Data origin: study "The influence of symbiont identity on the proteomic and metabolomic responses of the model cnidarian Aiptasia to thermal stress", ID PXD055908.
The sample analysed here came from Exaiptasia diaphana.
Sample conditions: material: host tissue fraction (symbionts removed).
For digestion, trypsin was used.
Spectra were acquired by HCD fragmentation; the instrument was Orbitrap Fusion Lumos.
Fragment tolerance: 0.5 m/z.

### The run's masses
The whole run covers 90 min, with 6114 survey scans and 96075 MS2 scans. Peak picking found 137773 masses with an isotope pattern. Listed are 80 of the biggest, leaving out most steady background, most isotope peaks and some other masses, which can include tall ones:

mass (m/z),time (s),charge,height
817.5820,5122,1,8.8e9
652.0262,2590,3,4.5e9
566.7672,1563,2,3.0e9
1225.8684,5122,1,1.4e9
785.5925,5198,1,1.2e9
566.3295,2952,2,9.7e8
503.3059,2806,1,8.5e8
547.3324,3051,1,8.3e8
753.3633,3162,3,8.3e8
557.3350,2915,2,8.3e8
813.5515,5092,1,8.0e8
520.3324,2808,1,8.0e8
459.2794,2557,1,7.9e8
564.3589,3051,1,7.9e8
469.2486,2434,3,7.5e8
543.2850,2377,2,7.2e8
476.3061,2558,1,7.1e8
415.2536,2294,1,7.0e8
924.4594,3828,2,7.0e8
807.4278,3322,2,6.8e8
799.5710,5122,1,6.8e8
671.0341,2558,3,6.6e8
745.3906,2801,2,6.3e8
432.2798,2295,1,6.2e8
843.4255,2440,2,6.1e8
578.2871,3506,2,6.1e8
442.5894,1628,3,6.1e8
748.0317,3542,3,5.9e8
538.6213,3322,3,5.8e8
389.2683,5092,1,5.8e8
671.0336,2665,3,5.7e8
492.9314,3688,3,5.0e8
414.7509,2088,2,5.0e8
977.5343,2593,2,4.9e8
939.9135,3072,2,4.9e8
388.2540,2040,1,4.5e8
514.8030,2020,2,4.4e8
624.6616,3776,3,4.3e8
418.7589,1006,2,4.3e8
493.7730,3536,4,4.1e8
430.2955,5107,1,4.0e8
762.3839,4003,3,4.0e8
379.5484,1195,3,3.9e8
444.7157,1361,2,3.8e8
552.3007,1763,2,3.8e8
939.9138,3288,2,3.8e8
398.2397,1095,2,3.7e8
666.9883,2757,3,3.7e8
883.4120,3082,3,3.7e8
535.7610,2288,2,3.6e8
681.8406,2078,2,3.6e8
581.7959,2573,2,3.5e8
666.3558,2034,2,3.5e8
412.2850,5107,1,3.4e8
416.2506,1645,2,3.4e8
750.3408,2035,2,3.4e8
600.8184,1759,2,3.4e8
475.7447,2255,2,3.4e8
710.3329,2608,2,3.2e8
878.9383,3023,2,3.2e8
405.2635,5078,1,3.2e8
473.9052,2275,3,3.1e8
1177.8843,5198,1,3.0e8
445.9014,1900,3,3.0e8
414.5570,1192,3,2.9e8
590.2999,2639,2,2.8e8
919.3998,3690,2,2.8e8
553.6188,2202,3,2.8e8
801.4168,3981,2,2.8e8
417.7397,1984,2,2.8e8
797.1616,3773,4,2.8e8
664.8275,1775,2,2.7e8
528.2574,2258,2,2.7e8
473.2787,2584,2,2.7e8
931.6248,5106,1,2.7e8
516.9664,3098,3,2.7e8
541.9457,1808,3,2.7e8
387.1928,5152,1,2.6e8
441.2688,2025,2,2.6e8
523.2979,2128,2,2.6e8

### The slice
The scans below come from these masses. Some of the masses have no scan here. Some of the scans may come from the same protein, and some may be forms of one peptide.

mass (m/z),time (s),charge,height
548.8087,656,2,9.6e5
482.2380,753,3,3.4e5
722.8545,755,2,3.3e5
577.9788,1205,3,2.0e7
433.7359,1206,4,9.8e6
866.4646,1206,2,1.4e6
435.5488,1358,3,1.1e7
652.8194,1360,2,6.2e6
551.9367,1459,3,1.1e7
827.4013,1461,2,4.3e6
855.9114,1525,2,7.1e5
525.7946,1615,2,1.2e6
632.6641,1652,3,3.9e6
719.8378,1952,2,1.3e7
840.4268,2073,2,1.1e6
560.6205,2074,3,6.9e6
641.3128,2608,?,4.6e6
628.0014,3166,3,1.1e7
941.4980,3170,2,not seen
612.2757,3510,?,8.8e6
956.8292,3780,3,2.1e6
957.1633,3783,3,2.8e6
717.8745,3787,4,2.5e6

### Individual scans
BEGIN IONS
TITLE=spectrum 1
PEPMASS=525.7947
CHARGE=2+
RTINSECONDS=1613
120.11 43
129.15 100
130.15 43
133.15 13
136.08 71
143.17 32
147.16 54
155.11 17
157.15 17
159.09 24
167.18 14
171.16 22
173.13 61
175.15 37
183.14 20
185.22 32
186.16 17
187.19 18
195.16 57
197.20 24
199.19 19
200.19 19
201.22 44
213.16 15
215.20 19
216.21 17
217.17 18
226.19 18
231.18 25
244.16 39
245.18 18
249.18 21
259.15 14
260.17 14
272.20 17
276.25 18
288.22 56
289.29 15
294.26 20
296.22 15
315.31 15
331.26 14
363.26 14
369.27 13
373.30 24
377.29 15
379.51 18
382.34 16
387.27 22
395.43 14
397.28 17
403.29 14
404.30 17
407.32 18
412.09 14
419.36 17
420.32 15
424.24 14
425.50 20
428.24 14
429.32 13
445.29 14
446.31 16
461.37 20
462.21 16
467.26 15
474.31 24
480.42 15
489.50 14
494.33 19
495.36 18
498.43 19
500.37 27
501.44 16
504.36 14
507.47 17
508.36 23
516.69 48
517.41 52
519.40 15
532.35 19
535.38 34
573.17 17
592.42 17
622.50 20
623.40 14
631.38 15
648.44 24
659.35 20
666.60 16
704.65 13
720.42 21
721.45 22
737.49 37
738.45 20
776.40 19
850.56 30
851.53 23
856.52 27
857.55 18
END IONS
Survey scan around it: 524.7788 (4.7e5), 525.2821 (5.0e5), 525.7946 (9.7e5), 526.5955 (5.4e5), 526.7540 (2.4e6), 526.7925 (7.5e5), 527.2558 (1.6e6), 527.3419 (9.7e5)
Call: EAIDKSLFK
Estimated confidence: 0.98
Next best: n/a
Protein: Uncharacterized protein (A0A913XQA7)
Ion assignments:
ion	m/z
y1 +K	147.16
y2 +F	294.26
y3 +L	407.32
y4 +S	494.33
y5 +K	622.50
y6 +D	737.49
y7 +I	850.56
b2 +EA	201.22
y1-H2O	129.15
y2-H2O	276.25
b2-H2O	183.14
b3-H2O	296.22
a2	173.13
precursor-H2O²⁺	516.69
imm. F	120.11
y6 isotope	738.45

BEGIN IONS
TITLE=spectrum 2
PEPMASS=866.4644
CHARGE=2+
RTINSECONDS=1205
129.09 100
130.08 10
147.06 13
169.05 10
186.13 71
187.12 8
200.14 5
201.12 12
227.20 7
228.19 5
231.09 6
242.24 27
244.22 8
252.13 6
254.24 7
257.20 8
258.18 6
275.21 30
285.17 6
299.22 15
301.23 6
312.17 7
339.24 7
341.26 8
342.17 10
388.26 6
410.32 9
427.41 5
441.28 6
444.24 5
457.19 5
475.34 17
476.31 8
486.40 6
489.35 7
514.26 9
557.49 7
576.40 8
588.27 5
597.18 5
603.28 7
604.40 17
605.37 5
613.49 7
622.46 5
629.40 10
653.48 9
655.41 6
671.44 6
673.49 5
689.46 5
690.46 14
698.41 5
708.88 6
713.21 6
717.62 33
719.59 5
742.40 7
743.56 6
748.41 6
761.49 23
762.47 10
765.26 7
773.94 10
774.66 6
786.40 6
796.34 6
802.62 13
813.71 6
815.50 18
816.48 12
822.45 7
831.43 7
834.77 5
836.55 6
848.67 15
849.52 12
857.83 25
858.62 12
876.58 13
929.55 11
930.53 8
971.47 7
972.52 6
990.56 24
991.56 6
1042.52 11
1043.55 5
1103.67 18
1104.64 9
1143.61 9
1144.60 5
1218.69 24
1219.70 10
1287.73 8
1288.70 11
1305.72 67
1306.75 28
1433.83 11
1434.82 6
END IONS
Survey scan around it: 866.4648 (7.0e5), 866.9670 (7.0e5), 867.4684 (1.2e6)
Call: ANLKSDLNDANSTIKK
Estimated confidence: 0.99
Next best: n/a
Protein: Uncharacterized protein (A0A913XQA7)
Ion assignments:
ion	m/z
y1 +K	147.06
y2 +K	275.21
y3 +I	388.26
y4 +T	489.35
y5 +S	576.40
y6 +N	690.46
y7 +A	761.49
y8 +D	876.58
y9 +N	990.56
y10 +L	1103.67
y11 +D	1218.69
y12 +S	1305.72
y12²⁺	653.48
y13 +K	1433.83
y13²⁺	717.62
y14²⁺ +L	773.94
b2 +AN	186.13
b3 +L	299.22
b4 +K	427.41
b5 +S	514.26
b6 +D	629.40
b7 +L	742.40
b9 +ND	971.47
b10 +A	1042.52
y1-H2O	129.09
y2-H2O	257.20
y6-NH3	673.49
y12-H2O	1287.73
y12-NH3	1288.70
b2-NH3	169.05
b4-NH3	410.32
precursor-H2O²⁺	857.83
y7 isotope	762.47
y9 isotope	991.56
b10 isotope	1043.55
y10 isotope	1104.64
y11 isotope	1219.70
y12 isotope	1306.75
y13 isotope	1434.82

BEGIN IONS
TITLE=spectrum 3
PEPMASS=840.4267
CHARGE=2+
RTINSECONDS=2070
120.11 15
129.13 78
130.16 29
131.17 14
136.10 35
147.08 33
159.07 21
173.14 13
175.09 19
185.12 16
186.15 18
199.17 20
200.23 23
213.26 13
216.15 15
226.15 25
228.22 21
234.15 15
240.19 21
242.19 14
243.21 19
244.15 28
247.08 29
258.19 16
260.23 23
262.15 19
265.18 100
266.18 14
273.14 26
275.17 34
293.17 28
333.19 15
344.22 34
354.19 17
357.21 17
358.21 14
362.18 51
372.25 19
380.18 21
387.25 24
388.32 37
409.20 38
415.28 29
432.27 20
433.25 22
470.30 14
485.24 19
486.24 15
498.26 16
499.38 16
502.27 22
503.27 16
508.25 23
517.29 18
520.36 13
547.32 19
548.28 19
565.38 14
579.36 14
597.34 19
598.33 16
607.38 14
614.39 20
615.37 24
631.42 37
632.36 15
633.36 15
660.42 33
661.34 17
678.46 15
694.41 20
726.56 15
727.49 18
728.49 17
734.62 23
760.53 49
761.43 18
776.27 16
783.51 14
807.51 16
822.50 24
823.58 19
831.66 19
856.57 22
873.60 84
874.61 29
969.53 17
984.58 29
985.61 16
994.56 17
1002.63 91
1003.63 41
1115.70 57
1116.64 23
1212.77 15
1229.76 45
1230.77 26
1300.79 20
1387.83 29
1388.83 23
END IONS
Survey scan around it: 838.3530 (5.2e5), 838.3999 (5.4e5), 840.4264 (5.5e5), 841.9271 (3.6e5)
Call: EYSANLEIENEKLK
Estimated confidence: 0.99
Next best: n/a
Protein: Uncharacterized protein (A0A913XQA7)
Ion assignments:
ion	m/z
y1 +K	147.08
y2 +L	260.23
y3 +K	388.32
y4 +E	517.29
y5 +N	631.42
y6 +E	760.53
y7 +I	873.60
y8 +E	1002.63
y9 +L	1115.70
y10 +N	1229.76
y10²⁺	615.37
y11 +A	1300.79
y12 +S	1387.83
y12²⁺	694.41
b2 +EY	293.17
b3 +S	380.18
b5 +AN	565.38
b6 +L	678.46
b7 +E	807.51
y1-H2O	129.13
y2-NH3	243.21
y5-NH3	614.39
y7-NH3	856.57
y8-H2O	984.58
b2-H2O	275.17
b3-H2O	362.18
b4-H2O	433.25
b5-H2O	547.32
b5-NH3	548.28
b6-H2O	660.42
a2	265.18
precursor-H2O²⁺	831.66
imm. Y	136.10
y5 isotope	632.36
y6 isotope	761.43
y7 isotope	874.61
y8 isotope	1003.63
y9 isotope	1116.64
y10 isotope	1230.77
y12 isotope	1388.83

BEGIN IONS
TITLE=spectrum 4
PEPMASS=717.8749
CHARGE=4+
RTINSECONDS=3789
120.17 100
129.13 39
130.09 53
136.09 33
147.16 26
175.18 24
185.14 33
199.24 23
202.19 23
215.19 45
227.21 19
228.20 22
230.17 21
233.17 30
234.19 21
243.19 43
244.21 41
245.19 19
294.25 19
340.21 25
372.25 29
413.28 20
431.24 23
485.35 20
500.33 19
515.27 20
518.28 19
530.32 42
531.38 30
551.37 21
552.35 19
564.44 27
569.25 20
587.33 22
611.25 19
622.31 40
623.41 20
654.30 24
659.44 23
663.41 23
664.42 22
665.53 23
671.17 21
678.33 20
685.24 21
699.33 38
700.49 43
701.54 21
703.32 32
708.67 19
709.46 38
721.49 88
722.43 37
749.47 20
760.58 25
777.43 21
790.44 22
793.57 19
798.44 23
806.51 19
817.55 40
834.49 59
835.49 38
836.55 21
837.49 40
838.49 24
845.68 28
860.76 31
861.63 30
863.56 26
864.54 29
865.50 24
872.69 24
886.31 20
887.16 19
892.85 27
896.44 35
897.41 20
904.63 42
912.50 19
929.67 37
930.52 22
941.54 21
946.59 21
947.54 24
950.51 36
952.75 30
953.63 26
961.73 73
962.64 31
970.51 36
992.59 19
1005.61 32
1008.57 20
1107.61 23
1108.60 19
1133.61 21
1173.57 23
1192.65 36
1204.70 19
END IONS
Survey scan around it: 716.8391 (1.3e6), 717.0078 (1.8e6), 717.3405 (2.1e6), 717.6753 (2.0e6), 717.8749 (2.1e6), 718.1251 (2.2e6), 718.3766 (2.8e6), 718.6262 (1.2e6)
Call: LHELEVLLNSSNDSIAKDNLVEM[Oxidation]LR
Estimated confidence: 0.99
Next best: n/a
Protein: Uncharacterized protein (A0A913XQA7)
Ion assignments:
ion	m/z
y1 +R	175.18
y4 +EM[Oxidation]L	564.44
y5 +V	663.41
y8 +DNL	1005.61
y9 +K	1133.61
y10 +A	1204.70
y13²⁺ +DSI	760.58
y14²⁺ +N	817.55
y15²⁺ +S	860.76
y16²⁺ +S	904.63
y17²⁺ +N	961.73
b5	622.31
b6 +V	721.49
b7 +L	834.49
b8 +L	947.54
b2-H2O	233.17
y12²⁺ or b6-H2O	703.32
b5 isotope	623.41
b6 isotope	722.43
b7 isotope	835.49

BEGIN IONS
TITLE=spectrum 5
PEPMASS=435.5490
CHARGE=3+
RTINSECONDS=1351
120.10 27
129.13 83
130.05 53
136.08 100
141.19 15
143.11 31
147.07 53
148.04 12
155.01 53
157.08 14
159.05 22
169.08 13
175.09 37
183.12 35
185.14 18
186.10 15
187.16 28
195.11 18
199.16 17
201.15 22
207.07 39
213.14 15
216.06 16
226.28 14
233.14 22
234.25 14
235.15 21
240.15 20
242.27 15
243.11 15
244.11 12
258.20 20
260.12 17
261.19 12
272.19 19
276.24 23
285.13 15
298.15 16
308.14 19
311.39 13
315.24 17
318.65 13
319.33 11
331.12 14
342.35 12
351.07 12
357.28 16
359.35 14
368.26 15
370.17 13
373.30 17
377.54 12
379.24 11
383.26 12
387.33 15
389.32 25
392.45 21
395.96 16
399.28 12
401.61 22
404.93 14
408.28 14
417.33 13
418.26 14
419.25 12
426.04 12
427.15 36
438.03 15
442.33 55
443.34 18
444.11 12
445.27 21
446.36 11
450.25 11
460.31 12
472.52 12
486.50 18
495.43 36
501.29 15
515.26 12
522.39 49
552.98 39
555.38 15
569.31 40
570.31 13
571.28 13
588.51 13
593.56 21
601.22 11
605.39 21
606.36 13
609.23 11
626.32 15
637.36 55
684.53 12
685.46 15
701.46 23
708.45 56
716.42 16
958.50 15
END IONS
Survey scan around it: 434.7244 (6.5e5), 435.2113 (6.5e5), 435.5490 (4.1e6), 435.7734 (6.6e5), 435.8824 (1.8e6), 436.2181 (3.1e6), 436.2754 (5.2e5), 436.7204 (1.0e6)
Call: EADDRISELEK
Estimated confidence: 0.99
Next best: n/a
Protein: Uncharacterized protein (A0A913XQA7)
Ion assignments:
ion	m/z
y1 +K	147.07
y2 +E	276.24
y3 +L	389.32
y5 +SE	605.39
y7²⁺ +RI	438.03
y8²⁺ +D	495.43
y9²⁺ +D	552.98
y10²⁺ +A	588.51
b2 +EA	201.15
y1-H2O	129.13
b2-H2O	183.12
b3-H2O	298.15

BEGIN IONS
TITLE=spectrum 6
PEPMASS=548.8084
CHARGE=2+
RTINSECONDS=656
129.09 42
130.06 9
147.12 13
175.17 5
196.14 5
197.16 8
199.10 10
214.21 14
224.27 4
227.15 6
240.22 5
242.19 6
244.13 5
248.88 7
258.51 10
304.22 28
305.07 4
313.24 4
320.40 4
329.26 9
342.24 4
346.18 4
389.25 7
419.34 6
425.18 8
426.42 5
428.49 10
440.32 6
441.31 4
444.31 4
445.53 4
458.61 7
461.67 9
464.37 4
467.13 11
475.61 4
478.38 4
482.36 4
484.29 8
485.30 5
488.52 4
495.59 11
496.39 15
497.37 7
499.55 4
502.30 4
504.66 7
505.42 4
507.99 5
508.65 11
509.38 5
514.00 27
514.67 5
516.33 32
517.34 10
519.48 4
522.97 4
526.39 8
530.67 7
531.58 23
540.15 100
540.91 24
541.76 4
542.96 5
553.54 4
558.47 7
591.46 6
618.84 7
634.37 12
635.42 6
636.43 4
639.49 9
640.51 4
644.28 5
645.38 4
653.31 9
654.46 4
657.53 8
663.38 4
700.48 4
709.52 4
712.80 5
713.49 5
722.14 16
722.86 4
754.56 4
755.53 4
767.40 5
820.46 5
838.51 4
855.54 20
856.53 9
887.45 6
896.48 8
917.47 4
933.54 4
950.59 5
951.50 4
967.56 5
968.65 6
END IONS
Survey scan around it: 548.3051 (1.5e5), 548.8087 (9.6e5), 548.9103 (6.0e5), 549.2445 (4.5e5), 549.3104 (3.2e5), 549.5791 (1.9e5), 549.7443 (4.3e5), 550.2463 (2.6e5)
Call: QLTDLHNKK
Estimated confidence: 0.99
Next best: n/a
Protein: Uncharacterized protein (A0A913XQA7)
Ion assignments:
ion	m/z
y1 +K	147.12
y3 +NK	389.25
y4 +H	526.39
y5 +L	639.49
y6 +D	754.56
y7 +T	855.54
y7²⁺	428.49
y8 +L	968.65
b2 +QL	242.19
y1-H2O	129.09
y4-NH3	509.38
y7-NH3	838.51
b2-H2O	224.27
b4-H2O	440.32
b8-NH3	933.54
a2	214.21
precursor-H2O²⁺	540.15
y5 isotope	640.51
y7 isotope	856.53

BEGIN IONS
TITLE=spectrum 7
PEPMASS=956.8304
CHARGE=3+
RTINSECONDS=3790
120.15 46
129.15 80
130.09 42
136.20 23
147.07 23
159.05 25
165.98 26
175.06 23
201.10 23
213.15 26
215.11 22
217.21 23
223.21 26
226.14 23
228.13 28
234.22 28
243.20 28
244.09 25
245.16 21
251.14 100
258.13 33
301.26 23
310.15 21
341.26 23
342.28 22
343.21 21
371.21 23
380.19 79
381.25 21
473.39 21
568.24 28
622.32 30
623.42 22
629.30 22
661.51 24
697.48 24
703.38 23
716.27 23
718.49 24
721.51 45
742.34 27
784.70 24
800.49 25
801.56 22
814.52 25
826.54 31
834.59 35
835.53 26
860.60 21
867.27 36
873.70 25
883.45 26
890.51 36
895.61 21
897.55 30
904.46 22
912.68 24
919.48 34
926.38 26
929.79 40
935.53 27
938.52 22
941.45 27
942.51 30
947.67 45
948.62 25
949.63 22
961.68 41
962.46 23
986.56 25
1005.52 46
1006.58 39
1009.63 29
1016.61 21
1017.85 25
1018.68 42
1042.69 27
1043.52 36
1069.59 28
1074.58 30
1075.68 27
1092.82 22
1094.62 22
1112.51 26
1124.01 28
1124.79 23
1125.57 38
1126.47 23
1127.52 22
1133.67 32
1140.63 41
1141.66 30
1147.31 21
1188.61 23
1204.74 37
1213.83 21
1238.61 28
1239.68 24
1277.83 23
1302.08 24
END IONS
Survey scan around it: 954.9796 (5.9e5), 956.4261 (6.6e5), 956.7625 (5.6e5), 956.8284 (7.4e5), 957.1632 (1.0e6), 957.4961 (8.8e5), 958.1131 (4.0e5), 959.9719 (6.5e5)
The same neutral mass as scan 4, in a different charge state and at about the same time. Shared peaks include that scan's b7, b8, y1, y8, y9, y10, y16²⁺ and y17²⁺.
Call: LHELEVLLNSSNDSIAKDNLVEM[Oxidation]LR
Estimated confidence: 0.99
Next best: n/a
Protein: Uncharacterized protein (A0A913XQA7)
Ion assignments:
ion	m/z
y1 +R	175.06
y7	890.51
y8 +D	1005.52
y9 +K	1133.67
y10 +A	1204.74
y16²⁺	904.46
y17²⁺ +N	961.68
y19²⁺ +LL	1074.58
y20²⁺ +V	1124.01
y21²⁺ +E	1188.61
y24³⁺ +HEL	919.48
b2 +LH	251.14
b3 +E	380.19
b5 +LE	622.32
b6 +V	721.51
b7 +L	834.59
b8 +L	947.67
a2	223.21
b6-H2O or y12²⁺	703.38
b3 isotope	381.25
b8 isotope	948.62

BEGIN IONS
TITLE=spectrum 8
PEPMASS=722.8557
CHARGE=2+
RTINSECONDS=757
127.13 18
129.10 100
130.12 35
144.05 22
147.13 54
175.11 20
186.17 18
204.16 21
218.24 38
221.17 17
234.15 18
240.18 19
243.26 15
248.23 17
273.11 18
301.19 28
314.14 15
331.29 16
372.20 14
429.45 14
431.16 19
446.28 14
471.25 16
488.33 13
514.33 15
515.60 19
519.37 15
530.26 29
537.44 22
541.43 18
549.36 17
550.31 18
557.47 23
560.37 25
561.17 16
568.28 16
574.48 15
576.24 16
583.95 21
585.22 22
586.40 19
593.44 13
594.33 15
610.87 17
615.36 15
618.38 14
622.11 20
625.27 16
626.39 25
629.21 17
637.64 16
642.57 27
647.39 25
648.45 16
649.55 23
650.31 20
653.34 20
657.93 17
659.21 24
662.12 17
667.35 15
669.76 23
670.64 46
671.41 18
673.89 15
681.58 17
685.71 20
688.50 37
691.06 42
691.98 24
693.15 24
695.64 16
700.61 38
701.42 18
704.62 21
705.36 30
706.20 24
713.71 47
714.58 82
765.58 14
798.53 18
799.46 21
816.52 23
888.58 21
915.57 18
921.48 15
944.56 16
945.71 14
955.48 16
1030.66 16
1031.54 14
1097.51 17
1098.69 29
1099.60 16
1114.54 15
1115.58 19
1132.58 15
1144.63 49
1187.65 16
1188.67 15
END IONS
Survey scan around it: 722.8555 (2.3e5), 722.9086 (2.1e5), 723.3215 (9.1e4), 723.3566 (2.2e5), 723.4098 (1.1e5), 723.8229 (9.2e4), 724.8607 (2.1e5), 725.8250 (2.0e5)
Call: [Carbamidomethyl]-NENDVQKNDIAK
Estimated confidence: 0.90
Next best: n/a
Protein: Uncharacterized protein (A0A913XQA7)
Ion assignments:
ion	m/z
y1 +K	147.13
y2 +A	218.24
y3 +I	331.29
y4 +D	446.28
y5 +N	560.37
y6 +K	688.50
y7 +Q	816.52
y8 +V	915.57
y9 +D	1030.66
y10 +N	1144.63
b2 +[Carbamidomethyl]-NE	301.19
b4 +ND	530.26
b9	1114.54
y1-H2O	129.10
y7-H2O	798.53
y7-NH3	799.46
b9-NH3	1097.51
a1	144.05
a2	273.11
precursor-H2O²⁺	713.71

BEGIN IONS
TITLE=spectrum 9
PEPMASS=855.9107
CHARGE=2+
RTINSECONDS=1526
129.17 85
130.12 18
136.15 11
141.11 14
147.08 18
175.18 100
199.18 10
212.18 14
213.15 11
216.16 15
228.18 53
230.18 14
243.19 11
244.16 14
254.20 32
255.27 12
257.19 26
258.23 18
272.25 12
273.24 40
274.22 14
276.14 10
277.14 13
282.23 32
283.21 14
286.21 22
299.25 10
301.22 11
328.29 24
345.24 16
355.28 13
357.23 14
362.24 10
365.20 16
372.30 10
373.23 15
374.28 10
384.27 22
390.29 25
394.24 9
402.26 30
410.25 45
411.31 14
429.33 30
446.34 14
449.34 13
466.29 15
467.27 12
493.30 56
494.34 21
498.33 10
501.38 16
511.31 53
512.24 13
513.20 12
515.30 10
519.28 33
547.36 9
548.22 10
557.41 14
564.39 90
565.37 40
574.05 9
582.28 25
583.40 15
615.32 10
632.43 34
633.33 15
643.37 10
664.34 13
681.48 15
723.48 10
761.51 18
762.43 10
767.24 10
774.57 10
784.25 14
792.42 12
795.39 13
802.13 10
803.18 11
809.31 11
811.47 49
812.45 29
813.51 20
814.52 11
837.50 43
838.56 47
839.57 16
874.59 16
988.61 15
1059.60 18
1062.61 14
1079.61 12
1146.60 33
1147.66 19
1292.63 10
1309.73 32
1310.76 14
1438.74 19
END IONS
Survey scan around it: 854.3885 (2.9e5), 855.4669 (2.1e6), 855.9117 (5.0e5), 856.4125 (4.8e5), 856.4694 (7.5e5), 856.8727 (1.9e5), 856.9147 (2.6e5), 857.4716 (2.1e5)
Call: [Carbamidomethyl]-SKEYSANLEIENEK
Estimated confidence: 0.70
Next best: anything else, 0.30
Protein: Uncharacterized protein (A0A913XQA7), if the peptide is right
Ion assignments:
ion	m/z
y1 +K	147.08
y2 +E	276.14
y3 +N	390.29
y4 +E	519.28
y5 +I	632.43
y6 +E	761.51
y7 +L	874.59
y8 +N	988.61
y9 +A	1059.60
y10 +S	1146.60
y10²⁺	574.05
y11 +Y	1309.73
y12 +E	1438.74
b2 +[Carbamidomethyl]-SK	273.24
b3 +E	402.26
b6 +YSA	723.48
b7 +N	837.50
b9 +LE	1079.61
y1-H2O	129.17
y3-H2O	372.30
y3-NH3	373.23
b3-H2O	384.27
b4-H2O	547.36
b4-NH3	548.22
b9-NH3	1062.61
imm. Y	136.15
y5 isotope	633.33
y6 isotope	762.43
y10 isotope	1147.66
y11 isotope	1310.76

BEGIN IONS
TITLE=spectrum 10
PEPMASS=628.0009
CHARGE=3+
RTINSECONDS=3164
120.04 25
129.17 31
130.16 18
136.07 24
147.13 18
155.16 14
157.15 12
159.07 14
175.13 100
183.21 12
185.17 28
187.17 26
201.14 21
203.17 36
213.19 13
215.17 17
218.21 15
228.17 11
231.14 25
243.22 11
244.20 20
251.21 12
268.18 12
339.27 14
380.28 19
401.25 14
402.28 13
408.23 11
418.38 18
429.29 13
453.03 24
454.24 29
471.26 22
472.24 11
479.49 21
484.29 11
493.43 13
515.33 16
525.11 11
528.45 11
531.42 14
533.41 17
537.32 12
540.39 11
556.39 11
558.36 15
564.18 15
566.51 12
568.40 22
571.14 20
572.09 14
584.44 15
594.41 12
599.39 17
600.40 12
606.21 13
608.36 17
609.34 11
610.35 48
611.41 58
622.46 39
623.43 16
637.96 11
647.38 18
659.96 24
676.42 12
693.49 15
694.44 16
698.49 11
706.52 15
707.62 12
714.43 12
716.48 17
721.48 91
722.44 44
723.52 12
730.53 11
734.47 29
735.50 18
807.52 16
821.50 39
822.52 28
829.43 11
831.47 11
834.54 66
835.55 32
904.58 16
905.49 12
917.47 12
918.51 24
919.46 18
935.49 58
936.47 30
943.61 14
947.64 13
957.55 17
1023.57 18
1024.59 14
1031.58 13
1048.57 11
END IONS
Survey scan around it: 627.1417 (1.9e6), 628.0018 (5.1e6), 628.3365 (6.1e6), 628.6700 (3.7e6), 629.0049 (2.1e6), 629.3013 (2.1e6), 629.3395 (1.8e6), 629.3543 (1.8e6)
Compared with scan 7, this peptide measures about 986.49 Da lighter. Shared peaks include scan 7's b2, b3, b6, b7 and b8. Shifted by that mass: scan 7's y9 to 147.13 (y1 here), y10 to 218.21 (y2 here).
Call: LHELEVLLNSSNDSIAK
Estimated confidence: 0.99
Next best: n/a
Protein: Uncharacterized protein (A0A913XQA7)
Ion assignments:
ion	m/z
y1 +K	147.13
y2 +A	218.21
y4 +SI	418.38
y5 +D	533.41
y6 +N	647.38
y7 +S	734.47
y8 +S	821.50
y9 +N	935.49
y10 +L	1048.57
y10²⁺	525.11
b2 +LH	251.21
b3 +E	380.28
b4 +L	493.43
b6 +EV	721.48
b7 +L	834.54
b8 +L	947.64
b9²⁺ +N	531.42
y1-H2O	129.17
y5-H2O	515.33
y7-H2O	716.48
b6 isotope	722.44
y7 isotope	735.50
b7 isotope	835.55
y9 isotope	936.47

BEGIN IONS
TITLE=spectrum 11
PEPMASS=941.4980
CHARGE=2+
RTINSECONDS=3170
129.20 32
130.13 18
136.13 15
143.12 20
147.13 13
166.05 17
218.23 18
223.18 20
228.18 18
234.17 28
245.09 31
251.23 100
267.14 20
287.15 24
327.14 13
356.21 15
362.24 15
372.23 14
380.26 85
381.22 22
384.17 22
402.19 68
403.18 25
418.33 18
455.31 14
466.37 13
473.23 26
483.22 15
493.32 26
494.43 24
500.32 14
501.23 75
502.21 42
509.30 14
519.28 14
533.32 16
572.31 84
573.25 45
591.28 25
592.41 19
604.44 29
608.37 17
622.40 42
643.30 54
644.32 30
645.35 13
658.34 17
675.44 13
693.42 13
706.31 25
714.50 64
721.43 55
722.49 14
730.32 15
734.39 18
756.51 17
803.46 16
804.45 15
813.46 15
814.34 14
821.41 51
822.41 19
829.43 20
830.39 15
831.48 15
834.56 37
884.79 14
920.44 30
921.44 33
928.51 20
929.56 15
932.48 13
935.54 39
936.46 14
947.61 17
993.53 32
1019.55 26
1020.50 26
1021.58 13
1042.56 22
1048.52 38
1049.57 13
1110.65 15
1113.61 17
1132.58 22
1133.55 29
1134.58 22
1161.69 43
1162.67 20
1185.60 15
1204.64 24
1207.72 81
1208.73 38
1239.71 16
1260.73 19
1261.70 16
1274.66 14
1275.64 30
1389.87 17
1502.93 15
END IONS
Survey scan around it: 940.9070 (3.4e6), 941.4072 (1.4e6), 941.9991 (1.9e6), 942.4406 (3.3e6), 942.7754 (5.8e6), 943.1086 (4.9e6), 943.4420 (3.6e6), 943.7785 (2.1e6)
Same neutral mass as scan 10, in a different charge state and at about the same time. Shared peaks include scan 10's y1, y2, y4, y5, y7, y8, y9 and y10.
Call: LHELEVLLNSSNDSIAK
Estimated confidence: 0.99
Next best: n/a
Protein: Uncharacterized protein (A0A913XQA7)
Ion assignments:
ion	m/z
y1 +K	147.13
y2 +A	218.23
y4 +SI	418.33
y5 +D	533.32
y7 +SN	734.39
y8 +S	821.41
y9 +N	935.54
y10 +L	1048.52
y11 +L	1161.69
y12 +V	1260.73
y13 +E	1389.87
y14 +L	1502.93
b2 +LH	251.23
b3 +E	380.26
b4 +L	493.32
b5 +E	622.40
b6 +V	721.43
b7 +L	834.56
b8 +L	947.61
y1-H2O	129.20
y8-H2O	803.46
b3-H2O	362.24
b5-H2O	604.44
a2	223.18
a6	693.42
precursor-H2O²⁺	932.48
b3 isotope	381.22
b6 isotope	722.49
y8 isotope	822.41
y9 isotope	936.46
y10 isotope	1049.57
y11 isotope	1162.67
y12 isotope	1261.70

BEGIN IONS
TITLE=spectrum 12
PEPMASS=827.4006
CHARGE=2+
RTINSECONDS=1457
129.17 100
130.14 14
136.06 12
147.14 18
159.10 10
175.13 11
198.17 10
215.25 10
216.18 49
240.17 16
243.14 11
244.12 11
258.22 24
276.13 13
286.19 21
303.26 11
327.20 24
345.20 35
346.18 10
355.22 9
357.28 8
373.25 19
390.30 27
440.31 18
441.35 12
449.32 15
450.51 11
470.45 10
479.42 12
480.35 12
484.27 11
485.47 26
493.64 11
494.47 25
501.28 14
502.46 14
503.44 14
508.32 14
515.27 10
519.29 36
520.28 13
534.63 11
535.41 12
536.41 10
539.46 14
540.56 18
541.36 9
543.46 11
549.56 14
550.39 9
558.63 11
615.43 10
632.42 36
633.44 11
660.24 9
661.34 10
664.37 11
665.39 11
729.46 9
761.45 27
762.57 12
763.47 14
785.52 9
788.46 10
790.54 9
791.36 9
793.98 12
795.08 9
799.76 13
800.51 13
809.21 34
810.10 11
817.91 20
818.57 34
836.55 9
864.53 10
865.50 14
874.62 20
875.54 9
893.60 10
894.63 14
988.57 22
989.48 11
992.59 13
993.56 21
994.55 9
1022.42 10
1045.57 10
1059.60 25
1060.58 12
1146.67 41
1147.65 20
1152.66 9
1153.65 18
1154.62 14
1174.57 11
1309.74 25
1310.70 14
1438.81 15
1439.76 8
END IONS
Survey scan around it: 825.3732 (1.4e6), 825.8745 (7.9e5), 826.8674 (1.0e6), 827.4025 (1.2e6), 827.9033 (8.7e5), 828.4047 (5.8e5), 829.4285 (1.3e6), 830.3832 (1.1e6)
Call: SKEYSANLEIENEK
Estimated confidence: 0.99
Next best: n/a
Protein: Uncharacterized protein (A0A913XQA7)
Ion assignments:
ion	m/z
y1 +K	147.14
y2 +E	276.13
y3 +N	390.30
y4 +E	519.29
y5 +I	632.42
y6 +E	761.45
y7 +L	874.62
y8 +N	988.57
y9 +A	1059.60
y10 +S	1146.67
y11 +Y	1309.74
y12 +E	1438.81
b2 +SK	216.18
b3 +E	345.20
b4 +Y	508.32
b8	893.60
y1-H2O	129.17
y2-H2O	258.22
y3-NH3	373.25
y4-H2O	501.28
b2-H2O	198.17
b3-H2O	327.20
precursor-H2O²⁺	818.57
imm. Y	136.06
y4 isotope	520.28
y5 isotope	633.44
y6 isotope	762.57
y8 isotope	989.48
y9 isotope	1060.58
y10 isotope	1147.65
y11 isotope	1310.70
y12 isotope	1439.76

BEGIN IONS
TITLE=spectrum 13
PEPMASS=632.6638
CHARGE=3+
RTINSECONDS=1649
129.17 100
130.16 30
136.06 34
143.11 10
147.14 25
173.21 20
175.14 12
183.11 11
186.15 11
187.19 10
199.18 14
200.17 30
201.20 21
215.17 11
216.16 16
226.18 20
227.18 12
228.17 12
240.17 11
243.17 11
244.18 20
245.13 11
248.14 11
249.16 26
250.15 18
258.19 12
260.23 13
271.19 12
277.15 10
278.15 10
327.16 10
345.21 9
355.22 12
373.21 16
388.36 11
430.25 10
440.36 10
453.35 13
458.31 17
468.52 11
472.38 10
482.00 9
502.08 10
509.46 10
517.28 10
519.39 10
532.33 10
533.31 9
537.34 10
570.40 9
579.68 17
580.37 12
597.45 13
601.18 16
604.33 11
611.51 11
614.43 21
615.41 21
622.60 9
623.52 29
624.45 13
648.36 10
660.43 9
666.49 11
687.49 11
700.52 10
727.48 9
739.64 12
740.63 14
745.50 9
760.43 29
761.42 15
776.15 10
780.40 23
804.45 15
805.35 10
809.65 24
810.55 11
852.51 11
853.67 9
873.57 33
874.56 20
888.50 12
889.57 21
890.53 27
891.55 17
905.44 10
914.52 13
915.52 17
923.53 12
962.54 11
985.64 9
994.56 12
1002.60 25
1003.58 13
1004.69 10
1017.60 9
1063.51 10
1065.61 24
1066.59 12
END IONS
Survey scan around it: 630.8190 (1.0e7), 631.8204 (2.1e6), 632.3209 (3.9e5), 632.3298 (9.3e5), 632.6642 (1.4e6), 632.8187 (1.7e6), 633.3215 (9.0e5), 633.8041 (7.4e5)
Call: SKEYSANLEIENEKLK selected as M+1
Estimated confidence: 0.99
Next best: n/a
Protein: Uncharacterized protein (A0A913XQA7)
Ion assignments:
ion	m/z
y1 +K	147.14
y2 +L	260.23
y3 +K	388.36
y4 +E	517.28
y6 +EN	760.43
y7 +I	873.57
y8 +E	1002.60
y8²⁺	502.08
y10²⁺ +NL	615.41
y13²⁺ +YSA	776.15
b2 +SK	216.16
b3 +E	345.21
b7	780.40
y1-H2O	129.17
y2-NH3	243.17
y5-NH3	614.43
b2-NH3	199.18
b3-H2O	327.16
b6-H2O	648.36
imm. Y	136.06
y6 isotope	761.42
y7 isotope	874.56
y8 isotope	1003.58

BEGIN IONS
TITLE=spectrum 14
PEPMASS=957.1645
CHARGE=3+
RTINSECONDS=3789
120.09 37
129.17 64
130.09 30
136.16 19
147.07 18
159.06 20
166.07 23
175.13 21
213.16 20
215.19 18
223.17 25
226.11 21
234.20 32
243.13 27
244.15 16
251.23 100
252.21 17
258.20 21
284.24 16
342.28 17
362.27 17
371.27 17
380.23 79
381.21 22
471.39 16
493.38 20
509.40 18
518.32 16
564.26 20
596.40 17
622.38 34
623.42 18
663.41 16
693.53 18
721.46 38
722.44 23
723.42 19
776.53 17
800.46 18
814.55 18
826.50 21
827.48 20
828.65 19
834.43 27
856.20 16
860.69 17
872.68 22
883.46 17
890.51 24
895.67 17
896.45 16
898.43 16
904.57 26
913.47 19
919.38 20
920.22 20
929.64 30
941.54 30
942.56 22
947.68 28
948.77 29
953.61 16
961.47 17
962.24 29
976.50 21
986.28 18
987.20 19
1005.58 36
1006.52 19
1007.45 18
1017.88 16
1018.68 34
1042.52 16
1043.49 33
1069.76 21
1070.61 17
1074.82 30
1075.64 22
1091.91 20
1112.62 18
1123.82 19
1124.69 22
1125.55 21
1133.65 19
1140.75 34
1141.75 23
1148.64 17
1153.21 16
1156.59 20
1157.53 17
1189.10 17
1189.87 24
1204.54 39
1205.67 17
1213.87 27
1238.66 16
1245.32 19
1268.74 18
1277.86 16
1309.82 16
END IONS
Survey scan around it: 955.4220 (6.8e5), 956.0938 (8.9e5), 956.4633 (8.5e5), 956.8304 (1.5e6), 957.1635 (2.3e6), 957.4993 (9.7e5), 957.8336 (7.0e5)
Call: LHELEVLLNSSNDSIAKDNLVEM[Oxidation]LR selected as M+1
Estimated confidence: 0.99
Next best: n/a
Protein: Uncharacterized protein (A0A913XQA7)
Ion assignments:
ion	m/z
y1 +R	175.13
y4 +EM[Oxidation]L	564.26
y5 +V	663.41
y6 +L	776.53
y7 +N	890.51
y8 +D	1005.58
y9 +K	1133.65
y10 +A	1204.54
y16²⁺	904.57
y17²⁺ +N	961.47
y19²⁺ +LL	1074.82
y22²⁺ +LEV	1245.32
y23²⁺ +E	1309.82
b2 +LH	251.23
b3 +E	380.23
b4 +L	493.38
b5 +E	622.38
b6 +V	721.46
b7 +L	834.43
b8 +L	947.68
b10 +NS	1148.64
b21²⁺	1153.21
b3-H2O	362.27
b8-H2O	929.64
a2	223.17
b3 isotope	381.21
b5 isotope	623.42
b6 isotope	722.44
y8 isotope	1006.52
y10 isotope	1205.67

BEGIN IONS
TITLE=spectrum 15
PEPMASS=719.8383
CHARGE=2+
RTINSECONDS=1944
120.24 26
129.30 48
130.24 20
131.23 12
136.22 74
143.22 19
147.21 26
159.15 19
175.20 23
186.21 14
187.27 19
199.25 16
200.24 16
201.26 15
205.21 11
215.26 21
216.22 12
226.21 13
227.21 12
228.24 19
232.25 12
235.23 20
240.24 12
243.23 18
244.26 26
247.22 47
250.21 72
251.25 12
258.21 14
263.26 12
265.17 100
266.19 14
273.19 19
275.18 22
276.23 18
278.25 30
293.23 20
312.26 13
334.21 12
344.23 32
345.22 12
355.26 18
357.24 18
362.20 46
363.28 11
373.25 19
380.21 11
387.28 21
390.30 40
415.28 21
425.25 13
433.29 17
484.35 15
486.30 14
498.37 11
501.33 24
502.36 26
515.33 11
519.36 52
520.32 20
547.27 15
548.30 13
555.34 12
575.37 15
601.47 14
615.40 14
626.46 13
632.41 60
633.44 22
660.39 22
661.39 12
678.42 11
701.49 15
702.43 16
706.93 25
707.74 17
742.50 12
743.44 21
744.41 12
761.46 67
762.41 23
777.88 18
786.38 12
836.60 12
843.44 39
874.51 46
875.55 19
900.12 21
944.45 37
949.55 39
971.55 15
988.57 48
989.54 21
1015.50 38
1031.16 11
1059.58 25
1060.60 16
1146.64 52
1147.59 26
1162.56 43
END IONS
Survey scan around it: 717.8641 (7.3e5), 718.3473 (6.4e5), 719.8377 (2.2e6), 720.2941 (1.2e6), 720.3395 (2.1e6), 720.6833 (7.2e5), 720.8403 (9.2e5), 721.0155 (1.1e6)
Against scan 12, this peptide measures about 215.12 Da lighter. Recurring here: scan 12's y3, y4, y5, y6, y7, y8, y9 and y10. Moved by the same mass: scan 12's b4 to 293.23 (b2 here), b8 to 678.42 (b6 here).
Call: EYSANLEIENEK
Estimated confidence: 0.99
Next best: n/a
Protein: Uncharacterized protein (A0A913XQA7)
Ion assignments:
ion	m/z
y1 +K	147.21
y2 +E	276.23
y3 +N	390.30
y4 +E	519.36
y5 +I	632.41
y6 +E	761.46
y7 +L	874.51
y8 +N	988.57
y9 +A	1059.58
y10 +S	1146.64
b2 +EY	293.23
b3 +S	380.21
b6 +ANL	678.42
y2-H2O	258.21
y3-NH3	373.25
y4-H2O	501.33
y5-NH3	615.40
y6-H2O	743.44
y8-NH3	971.55
b2-H2O	275.18
b3-H2O	362.20
b4-H2O	433.29
b5-H2O	547.27
b6-H2O	660.39
a2	265.17
imm. Y	136.22
b3-H2O isotope	363.28
y4 isotope	520.32
y5 isotope	633.44
y6 isotope	762.41
y7 isotope	875.55
y8 isotope	989.54
y9 isotope	1060.60
y10 isotope	1147.59

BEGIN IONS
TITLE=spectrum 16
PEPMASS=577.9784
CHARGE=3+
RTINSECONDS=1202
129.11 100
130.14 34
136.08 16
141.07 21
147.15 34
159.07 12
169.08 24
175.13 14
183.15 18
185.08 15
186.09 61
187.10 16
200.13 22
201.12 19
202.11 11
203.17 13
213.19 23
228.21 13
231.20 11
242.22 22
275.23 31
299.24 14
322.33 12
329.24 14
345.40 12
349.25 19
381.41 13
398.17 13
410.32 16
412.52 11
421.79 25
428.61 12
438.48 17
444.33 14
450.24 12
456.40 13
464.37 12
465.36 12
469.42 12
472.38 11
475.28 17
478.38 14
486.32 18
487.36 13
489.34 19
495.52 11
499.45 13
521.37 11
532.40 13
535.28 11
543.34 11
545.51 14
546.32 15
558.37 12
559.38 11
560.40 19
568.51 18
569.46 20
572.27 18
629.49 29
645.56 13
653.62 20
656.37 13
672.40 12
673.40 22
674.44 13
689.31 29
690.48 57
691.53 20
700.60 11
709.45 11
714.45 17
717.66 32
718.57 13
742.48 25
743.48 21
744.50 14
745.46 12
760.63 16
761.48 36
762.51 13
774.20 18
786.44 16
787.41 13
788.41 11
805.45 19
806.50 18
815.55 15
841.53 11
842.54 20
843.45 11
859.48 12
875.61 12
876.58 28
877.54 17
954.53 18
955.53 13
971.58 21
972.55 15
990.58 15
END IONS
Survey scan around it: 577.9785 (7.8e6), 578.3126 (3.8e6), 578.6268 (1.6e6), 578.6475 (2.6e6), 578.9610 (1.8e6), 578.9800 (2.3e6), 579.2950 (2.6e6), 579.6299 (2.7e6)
The same neutral mass as scan 2, at another charge and at about the same time. Recurring here: scan 2's y4, y6, y7, y8, y9, y12²⁺, y13²⁺ and y14²⁺.
Call: ANLKSDLNDANSTIKK
Estimated confidence: 0.99
Next best: n/a
Protein: Uncharacterized protein (A0A913XQA7)
Ion assignments:
ion	m/z
y1 +K	147.15
y2 +K	275.23
y4 +TI	489.34
y6 +NS	690.48
y7 +A	761.48
y8 +D	876.58
y9 +N	990.58
y12²⁺ +SDL	653.62
y13²⁺ +K	717.66
y14²⁺ +L	774.20
b2 +AN	186.09
b3 +L	299.24
b7	742.48
b9 +ND	971.58
y1-H2O	129.11
y4-NH3	472.38
b2-NH3	169.08
b4-NH3	410.32
b9²⁺ or a5	486.32
y6 isotope	691.53
y7 isotope	762.51
y8 isotope	877.54
b9 isotope	972.55

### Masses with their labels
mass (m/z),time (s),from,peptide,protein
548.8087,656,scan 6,QLTDLHNKK,Uncharacterized protein (A0A913XQA7)
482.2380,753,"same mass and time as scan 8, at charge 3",[Carbamidomethyl]-NENDVQKNDIAK,Uncharacterized protein (A0A913XQA7)
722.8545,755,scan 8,[Carbamidomethyl]-NENDVQKNDIAK,Uncharacterized protein (A0A913XQA7)
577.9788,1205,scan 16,ANLKSDLNDANSTIKK,Uncharacterized protein (A0A913XQA7)
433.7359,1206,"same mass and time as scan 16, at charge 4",ANLKSDLNDANSTIKK,Uncharacterized protein (A0A913XQA7)
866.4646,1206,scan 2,ANLKSDLNDANSTIKK,Uncharacterized protein (A0A913XQA7)
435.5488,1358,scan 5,EADDRISELEK,Uncharacterized protein (A0A913XQA7)
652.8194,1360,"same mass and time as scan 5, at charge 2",EADDRISELEK,Uncharacterized protein (A0A913XQA7)
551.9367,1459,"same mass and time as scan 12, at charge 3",SKEYSANLEIENEK,Uncharacterized protein (A0A913XQA7)
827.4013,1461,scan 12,SKEYSANLEIENEK,Uncharacterized protein (A0A913XQA7)
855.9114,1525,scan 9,[Carbamidomethyl]-SKEYSANLEIENEK (uncertain),"Uncharacterized protein (A0A913XQA7), if the peptide is right"
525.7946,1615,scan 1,EAIDKSLFK,Uncharacterized protein (A0A913XQA7)
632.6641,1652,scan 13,SKEYSANLEIENEKLK selected as M+1,Uncharacterized protein (A0A913XQA7)
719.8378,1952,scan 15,EYSANLEIENEK,Uncharacterized protein (A0A913XQA7)
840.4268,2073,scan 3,EYSANLEIENEKLK,Uncharacterized protein (A0A913XQA7)
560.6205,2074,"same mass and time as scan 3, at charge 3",EYSANLEIENEKLK,Uncharacterized protein (A0A913XQA7)
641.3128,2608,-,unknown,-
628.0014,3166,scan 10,LHELEVLLNSSNDSIAK,Uncharacterized protein (A0A913XQA7)
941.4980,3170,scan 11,LHELEVLLNSSNDSIAK,Uncharacterized protein (A0A913XQA7)
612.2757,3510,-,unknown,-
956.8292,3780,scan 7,LHELEVLLNSSNDSIAKDNLVEM[Oxidation]LR,Uncharacterized protein (A0A913XQA7)
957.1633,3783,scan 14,LHELEVLLNSSNDSIAKDNLVEM[Oxidation]LR selected as M+1,Uncharacterized protein (A0A913XQA7)
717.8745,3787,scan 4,LHELEVLLNSSNDSIAKDNLVEM[Oxidation]LR,Uncharacterized protein (A0A913XQA7)

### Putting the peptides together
- Scans 1, 2, 3, 4, 5, 6, 7, 8, 10, 11, 12, 13, 14, 15 and 16: 11 peptides of Uncharacterized protein (A0A913XQA7). These scans cover residues 1518-1554, 1565-1598, 1610-1620 and 1630-1645 of its 2799 residues. Scan 9 may belong here too.